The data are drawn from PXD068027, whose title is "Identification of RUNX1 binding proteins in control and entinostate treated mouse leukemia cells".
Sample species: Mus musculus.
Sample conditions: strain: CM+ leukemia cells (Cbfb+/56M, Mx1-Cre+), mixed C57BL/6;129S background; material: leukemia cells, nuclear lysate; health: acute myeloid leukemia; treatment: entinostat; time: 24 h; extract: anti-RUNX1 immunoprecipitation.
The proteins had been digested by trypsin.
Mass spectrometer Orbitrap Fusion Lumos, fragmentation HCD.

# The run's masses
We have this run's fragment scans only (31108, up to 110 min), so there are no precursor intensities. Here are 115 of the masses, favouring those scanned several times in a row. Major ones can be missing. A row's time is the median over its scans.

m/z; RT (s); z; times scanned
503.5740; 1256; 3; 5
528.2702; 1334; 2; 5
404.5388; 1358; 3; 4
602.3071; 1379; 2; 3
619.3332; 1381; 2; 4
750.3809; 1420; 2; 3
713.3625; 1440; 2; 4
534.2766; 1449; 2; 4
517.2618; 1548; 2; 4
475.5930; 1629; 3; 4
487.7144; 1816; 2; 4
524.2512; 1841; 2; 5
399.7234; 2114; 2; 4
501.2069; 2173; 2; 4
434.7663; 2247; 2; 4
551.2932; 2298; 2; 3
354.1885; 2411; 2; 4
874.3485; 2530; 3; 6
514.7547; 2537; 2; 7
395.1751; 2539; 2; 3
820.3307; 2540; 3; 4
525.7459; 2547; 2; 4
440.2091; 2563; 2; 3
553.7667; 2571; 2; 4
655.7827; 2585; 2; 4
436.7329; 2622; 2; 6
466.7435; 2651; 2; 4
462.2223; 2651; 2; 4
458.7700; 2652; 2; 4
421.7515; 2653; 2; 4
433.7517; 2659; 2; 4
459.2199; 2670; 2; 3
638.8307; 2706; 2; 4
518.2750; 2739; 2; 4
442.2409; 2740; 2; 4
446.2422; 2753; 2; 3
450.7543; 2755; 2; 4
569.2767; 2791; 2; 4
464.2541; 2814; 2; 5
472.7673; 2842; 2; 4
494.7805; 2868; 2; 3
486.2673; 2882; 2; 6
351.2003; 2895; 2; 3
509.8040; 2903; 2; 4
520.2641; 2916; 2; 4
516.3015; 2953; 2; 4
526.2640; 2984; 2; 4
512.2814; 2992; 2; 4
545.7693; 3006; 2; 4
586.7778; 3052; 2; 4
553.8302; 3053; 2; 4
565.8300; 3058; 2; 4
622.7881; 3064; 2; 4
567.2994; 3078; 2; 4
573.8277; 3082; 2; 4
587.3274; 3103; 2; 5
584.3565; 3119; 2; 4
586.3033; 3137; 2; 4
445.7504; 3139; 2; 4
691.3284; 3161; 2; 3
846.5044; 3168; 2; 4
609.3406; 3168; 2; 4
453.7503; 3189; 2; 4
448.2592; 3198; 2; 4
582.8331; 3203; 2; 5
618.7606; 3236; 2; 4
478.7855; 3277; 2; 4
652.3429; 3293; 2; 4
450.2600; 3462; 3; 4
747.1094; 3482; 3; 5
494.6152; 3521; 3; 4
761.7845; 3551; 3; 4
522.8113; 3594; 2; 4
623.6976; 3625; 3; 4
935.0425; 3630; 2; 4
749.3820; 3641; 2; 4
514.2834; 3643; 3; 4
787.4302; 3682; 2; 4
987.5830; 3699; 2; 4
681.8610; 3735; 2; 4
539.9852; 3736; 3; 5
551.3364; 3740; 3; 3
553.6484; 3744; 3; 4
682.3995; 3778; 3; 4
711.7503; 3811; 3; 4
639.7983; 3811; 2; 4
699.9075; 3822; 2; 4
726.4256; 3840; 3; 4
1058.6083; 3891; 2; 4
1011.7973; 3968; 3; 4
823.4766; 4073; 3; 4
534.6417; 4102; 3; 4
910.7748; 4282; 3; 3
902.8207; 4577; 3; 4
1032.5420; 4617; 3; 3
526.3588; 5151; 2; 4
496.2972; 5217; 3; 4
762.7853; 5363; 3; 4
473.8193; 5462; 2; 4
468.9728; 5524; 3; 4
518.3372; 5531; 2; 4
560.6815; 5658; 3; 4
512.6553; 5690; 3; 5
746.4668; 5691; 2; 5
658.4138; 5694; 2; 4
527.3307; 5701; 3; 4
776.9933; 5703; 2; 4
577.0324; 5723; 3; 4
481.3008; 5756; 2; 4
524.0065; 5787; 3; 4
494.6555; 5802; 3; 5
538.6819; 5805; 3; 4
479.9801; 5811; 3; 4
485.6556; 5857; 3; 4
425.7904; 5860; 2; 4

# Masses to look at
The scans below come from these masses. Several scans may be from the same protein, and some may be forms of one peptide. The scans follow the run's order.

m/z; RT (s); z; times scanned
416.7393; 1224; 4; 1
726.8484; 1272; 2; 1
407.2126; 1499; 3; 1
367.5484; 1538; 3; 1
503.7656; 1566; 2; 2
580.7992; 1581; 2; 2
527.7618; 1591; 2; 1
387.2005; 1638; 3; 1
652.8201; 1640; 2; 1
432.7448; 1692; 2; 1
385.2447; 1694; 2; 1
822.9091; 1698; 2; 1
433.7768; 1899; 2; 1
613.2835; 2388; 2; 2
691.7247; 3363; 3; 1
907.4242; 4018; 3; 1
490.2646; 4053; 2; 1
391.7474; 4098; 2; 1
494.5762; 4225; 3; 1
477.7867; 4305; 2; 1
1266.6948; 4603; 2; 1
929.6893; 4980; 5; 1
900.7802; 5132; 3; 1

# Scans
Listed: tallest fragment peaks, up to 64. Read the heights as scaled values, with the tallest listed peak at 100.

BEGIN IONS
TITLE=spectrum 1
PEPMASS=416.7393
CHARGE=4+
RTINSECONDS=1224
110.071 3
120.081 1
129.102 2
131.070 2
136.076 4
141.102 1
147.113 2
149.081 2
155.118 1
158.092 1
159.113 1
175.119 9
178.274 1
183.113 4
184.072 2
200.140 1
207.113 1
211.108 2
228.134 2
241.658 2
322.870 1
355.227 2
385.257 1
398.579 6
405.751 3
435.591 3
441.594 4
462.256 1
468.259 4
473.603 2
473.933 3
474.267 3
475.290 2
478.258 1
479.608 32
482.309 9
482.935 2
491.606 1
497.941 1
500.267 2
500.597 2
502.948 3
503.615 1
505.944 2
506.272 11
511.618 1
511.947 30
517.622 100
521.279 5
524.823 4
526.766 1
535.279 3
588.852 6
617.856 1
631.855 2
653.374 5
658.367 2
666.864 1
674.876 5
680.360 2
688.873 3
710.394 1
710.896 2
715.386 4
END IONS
Proposed peptide: INNEQVRTARPPLR
Conf.: 99%
Fragment annotation:
158.092,y1-NH3
175.119,y1
200.140,a2
211.108,b2-NH3
228.134,b2
241.658,y4++
322.870,y8+++
355.227,y6++
385.257,y3
398.579,y10+++
405.751,y7++
441.594,y11+++
475.290,y8-NH3++
479.608,y12+++
482.309,y4
517.622,y13+++
524.823,y9-NH3++
588.852,y10-NH3++
653.374,y11-NH3++
680.360,b12-NH3++
688.873,b12++
710.394,y12-NH3++
710.896,y12-NH3++ 13C

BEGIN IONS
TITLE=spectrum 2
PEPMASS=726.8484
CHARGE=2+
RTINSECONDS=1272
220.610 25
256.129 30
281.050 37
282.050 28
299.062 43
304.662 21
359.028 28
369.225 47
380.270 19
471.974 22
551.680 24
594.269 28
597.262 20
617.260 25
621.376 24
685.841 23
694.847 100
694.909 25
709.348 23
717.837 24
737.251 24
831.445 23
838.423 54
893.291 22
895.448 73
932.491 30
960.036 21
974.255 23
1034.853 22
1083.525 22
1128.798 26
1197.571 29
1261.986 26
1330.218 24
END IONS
Proposed peptide: PGTNSTGPGPM[Oxidation]APPR
Conf.: 85%
Competing matches: anything else, 15%
From: Transcription intermediary factor 1-beta (Trim28, Q62318)
Fragment annotation:
256.129,b3
369.225,y3
597.262,b7-H2O
694.847,p-CH4SO++
717.837,p-H2O++
831.445,y9-CH4SO
838.423,y8
895.448,y9
932.491,y10-CH4SO
1083.525,y11
1197.571,y12

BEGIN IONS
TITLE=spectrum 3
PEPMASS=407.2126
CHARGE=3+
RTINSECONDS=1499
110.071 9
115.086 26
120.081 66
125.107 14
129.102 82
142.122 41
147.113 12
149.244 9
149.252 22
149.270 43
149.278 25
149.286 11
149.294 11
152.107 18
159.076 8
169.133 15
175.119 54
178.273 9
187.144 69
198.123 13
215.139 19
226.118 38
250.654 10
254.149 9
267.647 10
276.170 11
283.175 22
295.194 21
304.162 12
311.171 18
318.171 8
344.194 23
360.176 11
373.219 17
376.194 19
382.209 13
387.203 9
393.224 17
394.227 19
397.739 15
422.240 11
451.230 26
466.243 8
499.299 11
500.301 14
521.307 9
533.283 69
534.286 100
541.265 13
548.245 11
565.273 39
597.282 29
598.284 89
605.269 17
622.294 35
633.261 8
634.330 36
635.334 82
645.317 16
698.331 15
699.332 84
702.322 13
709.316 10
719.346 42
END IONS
Proposed peptide: FKPQPGNFER
Conf.: 99%
From: Sorting and assembly machinery component 50 homolog (Samm50, Q8BGH2)
Fragment annotation:
120.081,immonium F
175.119,y1
226.118,y3++
276.170,b2
304.162,y2
360.176,y6++
373.219,b3
376.194,b7-H2O++
451.230,y3
548.245,y4-NH3
565.273,y4
605.269,y5-NH3
622.294,y5
702.322,y6-NH3
719.346,y6

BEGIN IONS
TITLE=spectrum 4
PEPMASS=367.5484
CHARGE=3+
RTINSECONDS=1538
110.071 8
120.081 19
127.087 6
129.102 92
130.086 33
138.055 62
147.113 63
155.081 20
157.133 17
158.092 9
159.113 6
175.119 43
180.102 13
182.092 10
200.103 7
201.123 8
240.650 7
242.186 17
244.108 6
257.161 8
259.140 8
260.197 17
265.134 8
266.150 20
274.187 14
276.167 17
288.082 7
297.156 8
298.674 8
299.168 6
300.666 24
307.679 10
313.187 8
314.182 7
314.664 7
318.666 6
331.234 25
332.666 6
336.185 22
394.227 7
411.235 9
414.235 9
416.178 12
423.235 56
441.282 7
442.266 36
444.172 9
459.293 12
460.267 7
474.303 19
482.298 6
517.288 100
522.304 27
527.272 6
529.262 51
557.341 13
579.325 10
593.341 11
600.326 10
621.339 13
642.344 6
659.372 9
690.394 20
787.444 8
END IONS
Proposed peptide: NAKPPAVFTR
Conf.: 90%
From: Chymase (Cma1, P21844)
Fragment annotation:
120.081,immonium F
158.092,a2
175.119,y1
259.140,y2-NH3
266.150,PPA internal
276.167,y2
297.156,b3-NH3
314.182,b3
394.227,y7++
411.235,b4
423.235,y3
522.304,y4
579.325,b6
593.341,y5
690.394,y6
787.444,y7
Apparently also in the isolation window: LKGDDLQAIK/3 at m/z 367.55, with y1 147.113, b2 242.186, y2 260.197, y3 331.234, b4 414.235, y4 459.293, b5 529.262, b6 642.344

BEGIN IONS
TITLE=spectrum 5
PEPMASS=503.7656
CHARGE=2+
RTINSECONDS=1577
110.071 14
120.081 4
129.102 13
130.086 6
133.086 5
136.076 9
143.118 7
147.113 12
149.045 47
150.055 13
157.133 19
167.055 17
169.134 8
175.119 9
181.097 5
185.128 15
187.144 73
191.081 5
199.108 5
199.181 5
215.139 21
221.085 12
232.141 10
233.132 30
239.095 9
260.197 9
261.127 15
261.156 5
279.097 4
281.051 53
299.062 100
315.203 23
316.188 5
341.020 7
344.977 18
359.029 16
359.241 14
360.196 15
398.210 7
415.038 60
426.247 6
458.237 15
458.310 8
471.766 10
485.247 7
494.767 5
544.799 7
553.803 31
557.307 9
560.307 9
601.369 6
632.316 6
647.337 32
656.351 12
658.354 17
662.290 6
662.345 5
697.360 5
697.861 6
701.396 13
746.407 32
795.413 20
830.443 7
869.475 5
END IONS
Proposed peptide: M[Oxidation]LVSGAGDIK
Conf.: 99%
From: T-complex protein 1 subunit zeta (Cct6a, P80317) (or a close relative)
Fragment annotation:
129.102,y1-H2O
130.086,y1-NH3
147.113,y1
233.132,a2
260.197,y2
261.127,b2
360.196,b3
471.766,p-CH4SO++
494.767,p-H2O++
560.307,y6
632.316,b7
647.337,y7
746.407,y8

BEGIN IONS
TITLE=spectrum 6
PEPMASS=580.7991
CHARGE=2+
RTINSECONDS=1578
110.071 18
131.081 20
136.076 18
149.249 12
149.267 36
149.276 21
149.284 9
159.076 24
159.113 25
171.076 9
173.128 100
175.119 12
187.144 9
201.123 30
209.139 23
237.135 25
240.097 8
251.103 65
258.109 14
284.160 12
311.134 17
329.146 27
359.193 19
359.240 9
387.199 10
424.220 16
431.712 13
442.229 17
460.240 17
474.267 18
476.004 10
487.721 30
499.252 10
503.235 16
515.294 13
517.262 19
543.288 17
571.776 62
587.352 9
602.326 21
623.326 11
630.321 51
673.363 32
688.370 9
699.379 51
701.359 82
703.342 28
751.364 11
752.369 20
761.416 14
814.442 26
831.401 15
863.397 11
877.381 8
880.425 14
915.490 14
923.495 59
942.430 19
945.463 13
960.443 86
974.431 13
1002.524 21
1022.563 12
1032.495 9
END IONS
Proposed peptide: SASTLDVQPSR
Conf.: 85%
Competing matches: anything else, 15%
From: DDB1- and CUL4-associated factor 5 (Dcaf5, Q80T85)
Fragment annotation:
131.081,a2
159.076,b2
175.119,y1
329.146,b4-H2O
442.229,b5-H2O
460.240,b5
701.359,y6
814.442,y7
915.490,y8
1002.524,y9

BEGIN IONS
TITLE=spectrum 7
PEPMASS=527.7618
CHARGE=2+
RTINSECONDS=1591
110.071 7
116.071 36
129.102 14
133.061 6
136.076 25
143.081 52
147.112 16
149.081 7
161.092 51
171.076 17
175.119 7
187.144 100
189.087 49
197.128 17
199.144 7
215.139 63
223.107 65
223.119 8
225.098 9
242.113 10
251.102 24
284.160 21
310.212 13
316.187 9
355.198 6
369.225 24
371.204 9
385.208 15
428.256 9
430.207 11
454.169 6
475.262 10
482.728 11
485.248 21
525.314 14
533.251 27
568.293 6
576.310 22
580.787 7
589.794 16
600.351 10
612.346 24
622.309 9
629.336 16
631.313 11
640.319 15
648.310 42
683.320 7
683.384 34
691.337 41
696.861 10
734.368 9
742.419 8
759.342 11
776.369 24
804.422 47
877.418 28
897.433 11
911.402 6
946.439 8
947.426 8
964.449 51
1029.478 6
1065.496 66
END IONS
Proposed peptide: SYLDTGGVSR
Conf.: 99%
From: Formin-like protein 1 (Fmnl1, Q9JL26)
Fragment annotation:
136.076,immonium Y
175.119,y1
223.107,a2
251.102,b2
475.262,y5
576.310,y6
691.337,y7
804.422,y8

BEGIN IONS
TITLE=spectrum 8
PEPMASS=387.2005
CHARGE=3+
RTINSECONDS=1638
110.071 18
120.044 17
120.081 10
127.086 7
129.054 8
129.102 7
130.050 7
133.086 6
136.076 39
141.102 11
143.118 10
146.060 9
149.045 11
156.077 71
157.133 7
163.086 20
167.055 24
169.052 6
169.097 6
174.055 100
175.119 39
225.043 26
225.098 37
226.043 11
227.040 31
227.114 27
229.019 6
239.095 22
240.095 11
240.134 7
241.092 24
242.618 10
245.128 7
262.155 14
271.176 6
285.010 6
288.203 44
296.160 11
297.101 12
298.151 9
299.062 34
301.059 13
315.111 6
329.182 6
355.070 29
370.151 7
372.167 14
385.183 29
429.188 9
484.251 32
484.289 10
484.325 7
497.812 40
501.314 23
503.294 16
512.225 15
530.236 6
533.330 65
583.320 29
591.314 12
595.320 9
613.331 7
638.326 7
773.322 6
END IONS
Proposed peptide: SHFGTENVLR
Conf.: 99%
From: Extended synaptotagmin-1 (Esyt1, Q3U7R1)
Fragment annotation:
110.071,immonium H
120.081,immonium F
175.119,y1
225.098,b2
271.176,y2-NH3
288.203,y2
372.167,b3
429.188,b4
484.289,y4-NH3
501.314,y4
512.225,b5-H2O
530.236,b5
613.331,y5-NH3
773.322,b7

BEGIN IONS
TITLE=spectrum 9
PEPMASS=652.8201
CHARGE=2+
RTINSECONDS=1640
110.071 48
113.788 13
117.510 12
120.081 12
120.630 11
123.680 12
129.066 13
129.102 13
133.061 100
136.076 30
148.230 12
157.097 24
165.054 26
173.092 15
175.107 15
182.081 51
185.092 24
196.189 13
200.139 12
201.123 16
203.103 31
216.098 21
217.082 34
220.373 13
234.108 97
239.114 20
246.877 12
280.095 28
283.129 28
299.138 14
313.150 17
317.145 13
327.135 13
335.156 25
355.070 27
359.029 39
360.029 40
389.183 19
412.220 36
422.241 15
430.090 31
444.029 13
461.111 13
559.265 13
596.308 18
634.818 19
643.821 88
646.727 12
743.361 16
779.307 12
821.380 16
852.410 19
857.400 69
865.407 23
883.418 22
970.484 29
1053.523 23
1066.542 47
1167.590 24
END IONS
Proposed peptide: SPQVTTENITTN
Conf.: 99%
From: Proliferation marker protein Ki-67 (Mki67, E9PVX6)
Fragment annotation:
133.061,y1
157.097,a2
175.107,TT-CO internal
185.092,b2
201.123,VT internal
203.103,TT internal
216.098,y2-H2O
217.082,y2-NH3
234.108,y2
313.150,b3
317.145,y3-H2O
335.156,y3
412.220,b4
596.308,b6-H2O
743.361,b7
857.400,b8
970.484,b9
1053.523,b10-H2O

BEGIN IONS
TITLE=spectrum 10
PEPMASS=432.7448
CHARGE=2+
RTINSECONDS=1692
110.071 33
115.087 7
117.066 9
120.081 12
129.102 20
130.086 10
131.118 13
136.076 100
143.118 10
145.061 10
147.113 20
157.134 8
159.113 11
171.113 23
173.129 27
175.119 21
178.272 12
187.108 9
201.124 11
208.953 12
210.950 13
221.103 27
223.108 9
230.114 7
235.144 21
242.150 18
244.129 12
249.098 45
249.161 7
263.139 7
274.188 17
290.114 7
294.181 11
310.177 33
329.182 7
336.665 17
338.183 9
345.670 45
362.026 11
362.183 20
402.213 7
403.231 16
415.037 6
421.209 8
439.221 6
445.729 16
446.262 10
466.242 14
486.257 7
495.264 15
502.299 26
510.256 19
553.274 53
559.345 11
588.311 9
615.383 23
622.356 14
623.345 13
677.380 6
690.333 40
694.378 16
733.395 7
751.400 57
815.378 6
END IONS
Proposed peptide: LGAIAEYK
Conf.: 99%
From: Structural maintenance of chromosomes protein 4 (Smc4, Q8CG47)
Fragment annotation:
129.102,y1-H2O
130.086,y1-NH3
136.076,immonium Y
143.118,a2
147.113,y1
171.113,b2
242.150,b3
310.177,y2
421.209,y3-H2O
439.221,y3
510.256,y4
623.345,y5
694.378,y6
733.395,y7-H2O
751.400,y7

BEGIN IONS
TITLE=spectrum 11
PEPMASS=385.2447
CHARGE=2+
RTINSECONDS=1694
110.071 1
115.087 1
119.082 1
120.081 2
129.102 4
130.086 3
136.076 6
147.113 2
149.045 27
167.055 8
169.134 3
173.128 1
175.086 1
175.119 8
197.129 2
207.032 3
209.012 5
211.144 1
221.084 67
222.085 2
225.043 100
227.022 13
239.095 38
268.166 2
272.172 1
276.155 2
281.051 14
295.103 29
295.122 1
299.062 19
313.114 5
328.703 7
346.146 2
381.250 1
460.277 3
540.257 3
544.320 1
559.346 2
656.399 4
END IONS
Proposed peptide: LPVALEK
Conf.: 90%
From: Dedicator of cytokinesis protein 8 (Dock8, Q8C147) (or a close relative)
Fragment annotation:
129.102,y1-H2O
130.086,y1-NH3
147.113,y1
211.144,b2
276.155,y2
328.703,y6++
381.250,b4
460.277,y4
559.346,y5
656.399,y6

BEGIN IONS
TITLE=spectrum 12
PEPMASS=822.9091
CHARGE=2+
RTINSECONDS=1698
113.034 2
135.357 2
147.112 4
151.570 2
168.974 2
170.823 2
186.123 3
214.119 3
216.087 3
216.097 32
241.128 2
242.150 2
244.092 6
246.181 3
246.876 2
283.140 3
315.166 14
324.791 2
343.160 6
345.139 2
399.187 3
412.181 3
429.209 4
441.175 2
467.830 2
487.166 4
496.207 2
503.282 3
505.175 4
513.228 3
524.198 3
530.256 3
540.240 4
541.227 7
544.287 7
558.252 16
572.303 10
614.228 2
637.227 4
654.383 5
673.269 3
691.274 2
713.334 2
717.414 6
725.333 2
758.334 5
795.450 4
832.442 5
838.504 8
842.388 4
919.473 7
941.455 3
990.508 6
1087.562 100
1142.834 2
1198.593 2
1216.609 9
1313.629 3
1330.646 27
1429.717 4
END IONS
Proposed peptide: TNVNEPASDTLQEVK
Conf.: 99%
From: Chymase (Cma1, P21844)
Fragment annotation:
147.112,y1
186.123,NV-CO internal
214.119,NV internal
216.097,b2
242.150,LQ internal
244.092,NE internal
246.181,y2
315.166,b3
343.160,VNE internal
412.181,b4-NH3
429.209,b4
503.282,y4
530.256,a5
540.240,b5-H2O
541.227,b5-NH3
544.287,y10++
558.252,b5
717.414,y6
832.442,y7
919.473,y8
990.508,y9
1087.562,y10
1198.593,y11-H2O
1216.609,y11
1313.629,y12-NH3
1330.646,y12
1429.717,y13

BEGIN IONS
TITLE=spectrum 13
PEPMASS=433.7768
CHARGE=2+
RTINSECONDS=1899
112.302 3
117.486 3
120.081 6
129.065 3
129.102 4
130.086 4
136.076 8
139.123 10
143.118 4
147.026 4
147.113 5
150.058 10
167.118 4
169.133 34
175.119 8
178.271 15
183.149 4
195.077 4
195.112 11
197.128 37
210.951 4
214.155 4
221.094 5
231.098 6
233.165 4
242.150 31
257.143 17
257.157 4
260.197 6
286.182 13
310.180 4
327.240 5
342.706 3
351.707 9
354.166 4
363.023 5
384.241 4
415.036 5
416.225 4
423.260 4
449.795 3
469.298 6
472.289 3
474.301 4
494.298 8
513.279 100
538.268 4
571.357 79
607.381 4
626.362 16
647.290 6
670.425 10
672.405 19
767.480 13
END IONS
Proposed peptide: VPVPTVVR
Conf.: 99%
From: Formin-like protein 1 (Fmnl1, Q9JL26)
Fragment annotation:
169.133,a2
175.119,y1
197.128,b2
286.182,y5++
384.241,y7++
474.301,y4
494.298,b5
571.357,y5
670.425,y6
767.480,y7

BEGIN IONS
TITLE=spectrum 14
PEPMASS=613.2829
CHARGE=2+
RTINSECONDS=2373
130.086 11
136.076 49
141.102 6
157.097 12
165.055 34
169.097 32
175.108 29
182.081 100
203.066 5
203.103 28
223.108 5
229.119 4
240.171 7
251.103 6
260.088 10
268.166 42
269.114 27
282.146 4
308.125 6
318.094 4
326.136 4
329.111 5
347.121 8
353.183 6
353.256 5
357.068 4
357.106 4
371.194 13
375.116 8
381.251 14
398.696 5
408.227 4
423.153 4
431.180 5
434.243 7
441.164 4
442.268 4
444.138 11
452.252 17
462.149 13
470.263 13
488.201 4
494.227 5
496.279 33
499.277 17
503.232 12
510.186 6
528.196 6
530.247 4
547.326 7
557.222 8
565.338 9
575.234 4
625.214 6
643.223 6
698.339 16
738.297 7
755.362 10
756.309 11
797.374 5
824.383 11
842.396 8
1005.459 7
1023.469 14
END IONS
Proposed peptide: TTPAVLDSDGSY
Conf.: 99%
Fragment annotation:
136.076,immonium Y
141.102,PA-CO internal
169.097,PA internal
175.108,a2
182.081,y1
203.066,DS internal
203.103,b2
229.119,LD internal
251.103,y2-H2O
260.088,SDG internal
268.166,PAV internal
269.114,y2
282.146,b3-H2O
308.125,y3-H2O
318.094,DSD internal
326.136,y3
347.121,SDGS internal
353.183,b4-H2O
371.194,b4
375.116,DSDG internal
381.251,PAVL internal
423.153,y4-H2O
431.180,LDSD internal
441.164,y4
442.268,a5
452.252,b5-H2O
470.263,b5
496.279,PAVLD internal
510.186,y5-H2O
528.196,y5
565.338,b6-H2O
625.214,y6-H2O
643.223,y6
738.297,y7-H2O
756.309,y7
1005.459,y10-H2O
1023.469,y10

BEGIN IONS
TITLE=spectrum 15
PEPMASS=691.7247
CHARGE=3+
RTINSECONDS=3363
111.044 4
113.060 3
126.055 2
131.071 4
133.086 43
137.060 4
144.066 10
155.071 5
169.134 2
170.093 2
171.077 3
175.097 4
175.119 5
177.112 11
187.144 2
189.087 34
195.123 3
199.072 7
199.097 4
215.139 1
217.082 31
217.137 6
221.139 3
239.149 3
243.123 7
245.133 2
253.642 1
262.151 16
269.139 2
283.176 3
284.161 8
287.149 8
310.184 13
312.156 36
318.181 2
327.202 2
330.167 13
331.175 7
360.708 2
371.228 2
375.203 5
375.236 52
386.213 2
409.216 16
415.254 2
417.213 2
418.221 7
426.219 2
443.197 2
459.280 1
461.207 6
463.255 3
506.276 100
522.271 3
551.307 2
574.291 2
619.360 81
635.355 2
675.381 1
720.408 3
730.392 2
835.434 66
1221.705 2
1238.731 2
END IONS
Proposed peptide: PSVFLFPPKPKDTLMISR
Conf.: 25%
Competing matches: PSVFIFPPKPKDTLMISR, 20%; anything else, 55%
Fragment annotation for the leading candidate:
175.119,y1
187.144,TL-CO internal
189.087,DT-CO internal
199.072,DT-H2O internal
215.139,TL internal
217.082,DT internal
217.137,LM-CO internal
245.133,LM internal
253.642,y4++
262.151,y2
284.161,b3
310.184,y5++
312.156,DTL-H2O internal
330.167,DTL internal
360.708,y6++
375.236,y3
409.216,y7-H2O++
418.221,y7++
461.207,DTLM internal
506.276,y4
619.360,y5
720.408,y6
835.434,y7
1221.705,b11-NH3
1238.731,b11

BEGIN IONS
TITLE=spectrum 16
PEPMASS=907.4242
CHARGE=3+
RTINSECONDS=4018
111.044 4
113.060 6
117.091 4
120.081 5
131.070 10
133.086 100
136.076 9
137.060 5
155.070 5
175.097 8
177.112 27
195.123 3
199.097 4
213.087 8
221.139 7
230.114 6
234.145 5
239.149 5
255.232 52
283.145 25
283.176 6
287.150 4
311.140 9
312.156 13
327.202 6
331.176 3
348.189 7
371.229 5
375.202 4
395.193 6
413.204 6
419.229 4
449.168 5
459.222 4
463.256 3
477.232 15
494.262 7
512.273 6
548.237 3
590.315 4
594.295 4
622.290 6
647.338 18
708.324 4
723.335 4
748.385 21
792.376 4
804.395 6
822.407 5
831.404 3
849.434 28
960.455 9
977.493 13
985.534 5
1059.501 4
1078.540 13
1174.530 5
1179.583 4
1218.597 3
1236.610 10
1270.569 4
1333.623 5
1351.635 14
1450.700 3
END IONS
Proposed peptide: YFPDVTVTW[Dioxidation]EVDGTTQTTGIENSK
Conf.: 85%
Competing matches: anything else, 15%
Fragment annotation:
120.081,immonium F
136.076,immonium Y
213.087,PD internal
230.114,y4-H2O++
234.145,y2
283.145,a2
287.150,y5-NH3++
311.140,b2
312.156,PDV internal
348.189,y3
413.204,PDVT internal
449.168,TW[Dioxidation]E internal
459.222,y4-H2O
477.232,y4
512.273,PDVTV internal
548.237,VTW[Dioxidation]E internal
590.315,y5
594.295,a5
622.290,b5
647.338,y6
723.335,b6
748.385,y7
804.395,b7-H2O
822.407,b7
849.434,y8
977.493,y9
1078.540,y10
1179.583,y11
1218.597,y12-H2O
1236.610,y12
1270.569,b10
1333.623,y13-H2O
1351.635,y13
1450.700,y14

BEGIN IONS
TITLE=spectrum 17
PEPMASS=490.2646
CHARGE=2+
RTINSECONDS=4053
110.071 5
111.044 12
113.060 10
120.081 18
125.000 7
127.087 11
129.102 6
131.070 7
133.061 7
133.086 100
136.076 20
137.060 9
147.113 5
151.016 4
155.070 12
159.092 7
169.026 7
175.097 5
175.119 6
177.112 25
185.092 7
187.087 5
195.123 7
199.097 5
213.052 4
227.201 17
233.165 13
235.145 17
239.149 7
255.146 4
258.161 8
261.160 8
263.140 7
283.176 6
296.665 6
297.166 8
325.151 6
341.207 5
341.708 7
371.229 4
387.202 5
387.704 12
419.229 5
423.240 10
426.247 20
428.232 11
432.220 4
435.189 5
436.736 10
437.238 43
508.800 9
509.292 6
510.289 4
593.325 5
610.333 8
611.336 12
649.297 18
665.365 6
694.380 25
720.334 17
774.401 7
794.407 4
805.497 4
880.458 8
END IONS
Proposed peptide: VWAEYALK
Conf.: 98%
From: Pre-mRNA-processing-splicing factor 8 (Prpf8, Q99PV0)
Fragment annotation:
129.102,y1-H2O
136.076,immonium Y
147.113,y1
159.092,immonium W
258.161,a2
432.220,y7-NH3++
649.297,b5
694.380,y6
720.334,b6
880.458,y7

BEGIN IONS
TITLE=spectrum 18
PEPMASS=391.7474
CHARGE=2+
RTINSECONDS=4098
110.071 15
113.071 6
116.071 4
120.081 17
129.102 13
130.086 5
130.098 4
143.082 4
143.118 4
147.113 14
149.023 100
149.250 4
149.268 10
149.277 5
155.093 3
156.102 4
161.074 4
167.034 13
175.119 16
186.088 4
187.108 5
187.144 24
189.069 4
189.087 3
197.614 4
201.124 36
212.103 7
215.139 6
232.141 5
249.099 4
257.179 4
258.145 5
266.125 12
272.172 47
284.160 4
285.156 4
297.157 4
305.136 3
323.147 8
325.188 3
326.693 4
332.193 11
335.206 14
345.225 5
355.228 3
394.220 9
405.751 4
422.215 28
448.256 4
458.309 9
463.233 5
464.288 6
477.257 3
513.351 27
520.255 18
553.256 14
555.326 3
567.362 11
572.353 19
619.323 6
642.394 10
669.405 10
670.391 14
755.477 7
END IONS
Proposed peptide: LPNLLGR
Conf.: 90%
From: Sorting and assembly machinery component 50 homolog (Samm50, Q8BGH2)
Fragment annotation:
175.119,y1
232.141,y2
325.188,b3
326.693,y6-NH3++
335.206,y6++
345.225,y3
458.309,y4
555.326,y5-NH3
572.353,y5
669.405,y6

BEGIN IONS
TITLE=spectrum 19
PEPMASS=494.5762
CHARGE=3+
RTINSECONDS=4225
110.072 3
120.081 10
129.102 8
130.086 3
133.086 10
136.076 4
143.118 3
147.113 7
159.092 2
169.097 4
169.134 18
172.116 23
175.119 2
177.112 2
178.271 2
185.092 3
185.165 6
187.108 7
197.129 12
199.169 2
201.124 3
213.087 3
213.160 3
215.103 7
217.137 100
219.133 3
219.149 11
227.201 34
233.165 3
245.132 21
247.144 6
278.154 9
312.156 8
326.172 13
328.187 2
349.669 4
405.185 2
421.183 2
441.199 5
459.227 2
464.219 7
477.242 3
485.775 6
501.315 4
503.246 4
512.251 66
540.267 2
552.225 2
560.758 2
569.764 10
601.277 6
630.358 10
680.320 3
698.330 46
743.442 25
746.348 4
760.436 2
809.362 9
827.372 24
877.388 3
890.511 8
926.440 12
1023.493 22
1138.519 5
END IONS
Proposed peptide: MIVDPVEPHGEMK
Conf.: 99%
From: Transcription intermediary factor 1-beta (Trim28, Q62318)
Fragment annotation:
110.072,immonium H
129.102,y1-H2O
130.086,y1-NH3
147.113,y1
169.134,PV-CO internal
185.092,DP-CO internal
185.165,IV-CO internal
187.108,VD-CO internal
197.129,PV internal
213.087,DP internal
213.160,IV internal
215.103,VD internal
217.137,a2
245.132,b2
278.154,y2
312.156,VDP internal
326.172,PVE internal
328.187,IVD internal
349.669,y6++
405.185,y7-H2O++
421.183,EPHG internal
441.199,DPVE internal
459.227,b4
464.219,y4
503.246,y9-H2O++
512.251,y9++
552.225,PHGEM internal
560.758,y10-H2O++
569.764,y10++
601.277,y5
680.320,y6-H2O
698.330,y6
809.362,y7-H2O
827.372,y7
926.440,y8
1023.493,y9
1138.519,y10

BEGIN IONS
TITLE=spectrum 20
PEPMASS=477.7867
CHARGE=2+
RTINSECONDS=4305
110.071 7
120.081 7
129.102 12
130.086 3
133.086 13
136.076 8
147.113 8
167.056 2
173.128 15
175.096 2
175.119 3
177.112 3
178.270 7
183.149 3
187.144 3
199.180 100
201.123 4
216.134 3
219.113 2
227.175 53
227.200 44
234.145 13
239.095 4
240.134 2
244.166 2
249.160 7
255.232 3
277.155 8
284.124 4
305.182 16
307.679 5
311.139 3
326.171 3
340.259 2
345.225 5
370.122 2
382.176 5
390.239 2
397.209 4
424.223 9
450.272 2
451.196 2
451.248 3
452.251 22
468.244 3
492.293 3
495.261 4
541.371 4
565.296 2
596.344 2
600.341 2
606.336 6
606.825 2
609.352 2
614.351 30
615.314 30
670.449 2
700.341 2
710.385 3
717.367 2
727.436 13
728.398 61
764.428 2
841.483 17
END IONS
Proposed peptide: ILLFASYK
Conf.: 90%
Competing matches: ILLFAYSK, 10%
From: Pre-mRNA-processing-splicing factor 8 (Prpf8, Q99PV0)
Fragment annotation for the leading candidate:
120.081,immonium F
129.102,y1-H2O
130.086,y1-NH3
136.076,immonium Y
147.113,y1
199.180,a2
219.113,FA internal
227.175,b2
340.259,b3
397.209,y3
468.244,y4
615.314,y5
710.385,y6-H2O
728.398,y6
841.483,y7

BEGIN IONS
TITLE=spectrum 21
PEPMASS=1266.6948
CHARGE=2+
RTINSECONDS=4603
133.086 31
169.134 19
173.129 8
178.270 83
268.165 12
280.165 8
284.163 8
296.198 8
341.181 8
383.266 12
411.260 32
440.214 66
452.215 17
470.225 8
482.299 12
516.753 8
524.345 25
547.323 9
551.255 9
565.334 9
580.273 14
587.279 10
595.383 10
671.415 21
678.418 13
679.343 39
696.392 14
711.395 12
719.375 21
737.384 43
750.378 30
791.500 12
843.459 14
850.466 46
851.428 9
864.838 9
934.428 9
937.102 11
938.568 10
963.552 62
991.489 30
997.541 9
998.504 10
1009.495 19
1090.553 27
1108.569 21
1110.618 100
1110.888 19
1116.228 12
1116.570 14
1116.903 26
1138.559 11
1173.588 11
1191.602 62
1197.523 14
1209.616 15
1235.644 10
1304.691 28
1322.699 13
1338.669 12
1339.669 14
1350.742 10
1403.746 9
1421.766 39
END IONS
Proposed peptide: VPFLVAETPRARHTLDELNPQK as its M+1 isotope
Conf.: 45%
Competing matches: ITLIDIELIAAMGPPGGGRNAVTPR, 10%; anything else, 45%
From: 5'-AMP-activated protein kinase catalytic subunit alpha-1 (Prkaa1, Q5EG47), if the peptide is right
Fragment annotation for the leading candidate:
169.134,a2
1110.618,b10
1403.746,y12-H2O
1421.766,y12

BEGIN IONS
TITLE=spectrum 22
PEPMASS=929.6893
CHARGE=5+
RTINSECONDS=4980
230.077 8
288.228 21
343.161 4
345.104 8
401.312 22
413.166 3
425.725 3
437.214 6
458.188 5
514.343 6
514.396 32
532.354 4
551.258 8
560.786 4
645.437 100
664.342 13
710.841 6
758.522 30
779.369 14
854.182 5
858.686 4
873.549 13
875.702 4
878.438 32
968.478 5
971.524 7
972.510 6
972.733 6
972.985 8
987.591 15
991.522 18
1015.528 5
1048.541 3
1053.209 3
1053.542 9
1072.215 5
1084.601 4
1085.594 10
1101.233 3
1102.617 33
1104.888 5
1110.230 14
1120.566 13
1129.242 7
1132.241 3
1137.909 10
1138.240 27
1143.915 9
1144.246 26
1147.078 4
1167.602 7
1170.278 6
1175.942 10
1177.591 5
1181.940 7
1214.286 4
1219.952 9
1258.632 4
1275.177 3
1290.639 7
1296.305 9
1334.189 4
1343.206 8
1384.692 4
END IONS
Proposed peptide: FPEHELIVDPQRQTVRFQISPQLQFSPEEVLGM[Oxidation]VLNYSR as its M+1 isotope
Conf.: 45%
Competing matches: anything else, 55%
From: Hypoxia up-regulated protein 1 (Hyou1, Q9JKR6), if the peptide is right
Fragment annotation:
1147.078,y20-NH3++
1167.602,y10
1177.591,b10

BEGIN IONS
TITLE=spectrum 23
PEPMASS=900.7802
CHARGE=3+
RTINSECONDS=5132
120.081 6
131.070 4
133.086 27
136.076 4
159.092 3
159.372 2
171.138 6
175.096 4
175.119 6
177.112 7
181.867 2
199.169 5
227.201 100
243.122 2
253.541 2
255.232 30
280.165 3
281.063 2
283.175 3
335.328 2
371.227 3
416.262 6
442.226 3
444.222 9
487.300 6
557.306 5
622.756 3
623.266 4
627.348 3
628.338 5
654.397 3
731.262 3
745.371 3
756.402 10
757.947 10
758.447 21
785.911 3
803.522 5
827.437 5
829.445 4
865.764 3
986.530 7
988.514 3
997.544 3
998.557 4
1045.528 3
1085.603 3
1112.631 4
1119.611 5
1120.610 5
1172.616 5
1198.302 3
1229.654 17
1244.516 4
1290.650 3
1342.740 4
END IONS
Proposed peptide: YC[+45.9877]M[+15.9949]QLSQIQGLISSVEEQLAQLR as its M+1 isotope
Conf.: 75%
Competing matches: anything else, 25%
From: Keratin, type I cytoskeletal 16 (Krt16, Q9Z2K1) (or a close relative), a common contaminant, if the peptide is right
Fragment annotation:
136.076,immonium Y
175.119,y1
416.262,y3
487.300,y4
827.437,y15-NH3++
986.530,y8
1085.603,y9
1120.610,y20++
1172.616,y10

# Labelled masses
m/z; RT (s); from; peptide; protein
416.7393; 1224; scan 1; INNEQVRTARPPLR; -
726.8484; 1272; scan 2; PGTNSTGPGPM[Oxidation]APPR; Trim28
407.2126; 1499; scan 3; FKPQPGNFER; Samm50
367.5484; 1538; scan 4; NAKPPAVFTR; Cma1
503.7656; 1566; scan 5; M[Oxidation]LVSGAGDIK; Cct6a (or a close relative)
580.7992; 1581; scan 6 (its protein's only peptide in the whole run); SASTLDVQPSR; Dcaf5 (rests on one peptide)
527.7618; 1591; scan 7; SYLDTGGVSR; Fmnl1
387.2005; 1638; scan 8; SHFGTENVLR; Esyt1
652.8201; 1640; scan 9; SPQVTTENITTN; Mki67
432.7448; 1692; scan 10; LGAIAEYK; Smc4
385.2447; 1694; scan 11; LPVALEK; Dock8 (or a close relative)
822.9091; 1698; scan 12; TNVNEPASDTLQEVK; Cma1
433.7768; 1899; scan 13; VPVPTVVR; Fmnl1
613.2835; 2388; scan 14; TTPAVLDSDGSY; -
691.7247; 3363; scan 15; PSVFLFPPKPKDTLMISR (only a guess); -
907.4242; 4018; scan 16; YFPDVTVTW[Dioxidation]EVDGTTQTTGIENSK; -
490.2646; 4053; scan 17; VWAEYALK; Prpf8
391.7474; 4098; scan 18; LPNLLGR; Samm50
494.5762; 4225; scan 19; MIVDPVEPHGEMK; Trim28
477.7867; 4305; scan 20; ILLFASYK; Prpf8
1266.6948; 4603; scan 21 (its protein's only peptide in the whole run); VPFLVAETPRARHTLDELNPQK as its M+1 isotope (only a guess); Prkaa1, if the peptide is right (rests on one peptide)
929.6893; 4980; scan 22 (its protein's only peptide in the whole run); FPEHELIVDPQRQTVRFQISPQLQFSPEEVLGM[Oxidation]VLNYSR as its M+1 isotope (only a guess); Hyou1, if the peptide is right (rests on one peptide)
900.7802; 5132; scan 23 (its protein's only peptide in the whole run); YC[+45.9877]M[+15.9949]QLSQIQGLISSVEEQLAQLR as its M+1 isotope (uncertain); Krt16 (or a close relative), a contaminant, if the peptide is right (rests on one peptide)

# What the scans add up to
- Scans 2 and 19: 2 peptides of Transcription intermediary factor 1-beta (Trim28, Q62318). These scans cover residues 379-391 and 414-428 of its 834 residues.
- Scans 3 and 18: 2 peptides of Sorting and assembly machinery component 50 homolog (Samm50, Q8BGH2). These scans cover residues 149-155 and 177-186 of its 469 residues.
- Scans 4 and 12: 2 peptides of Chymase (Cma1, P21844). These scans cover residues 152-166 and 223-232 of its 247 residues.
- Scans 7 and 13: 2 peptides of Formin-like protein 1 (Fmnl1, Q9JL26). These scans cover residues 89-98 and 464-471 of its 1094 residues.
- Scans 17 and 20: 2 peptides of Pre-mRNA-processing-splicing factor 8 (Prpf8, Q99PV0). These scans cover residues 1385-1392 and 1629-1636 of its 2335 residues.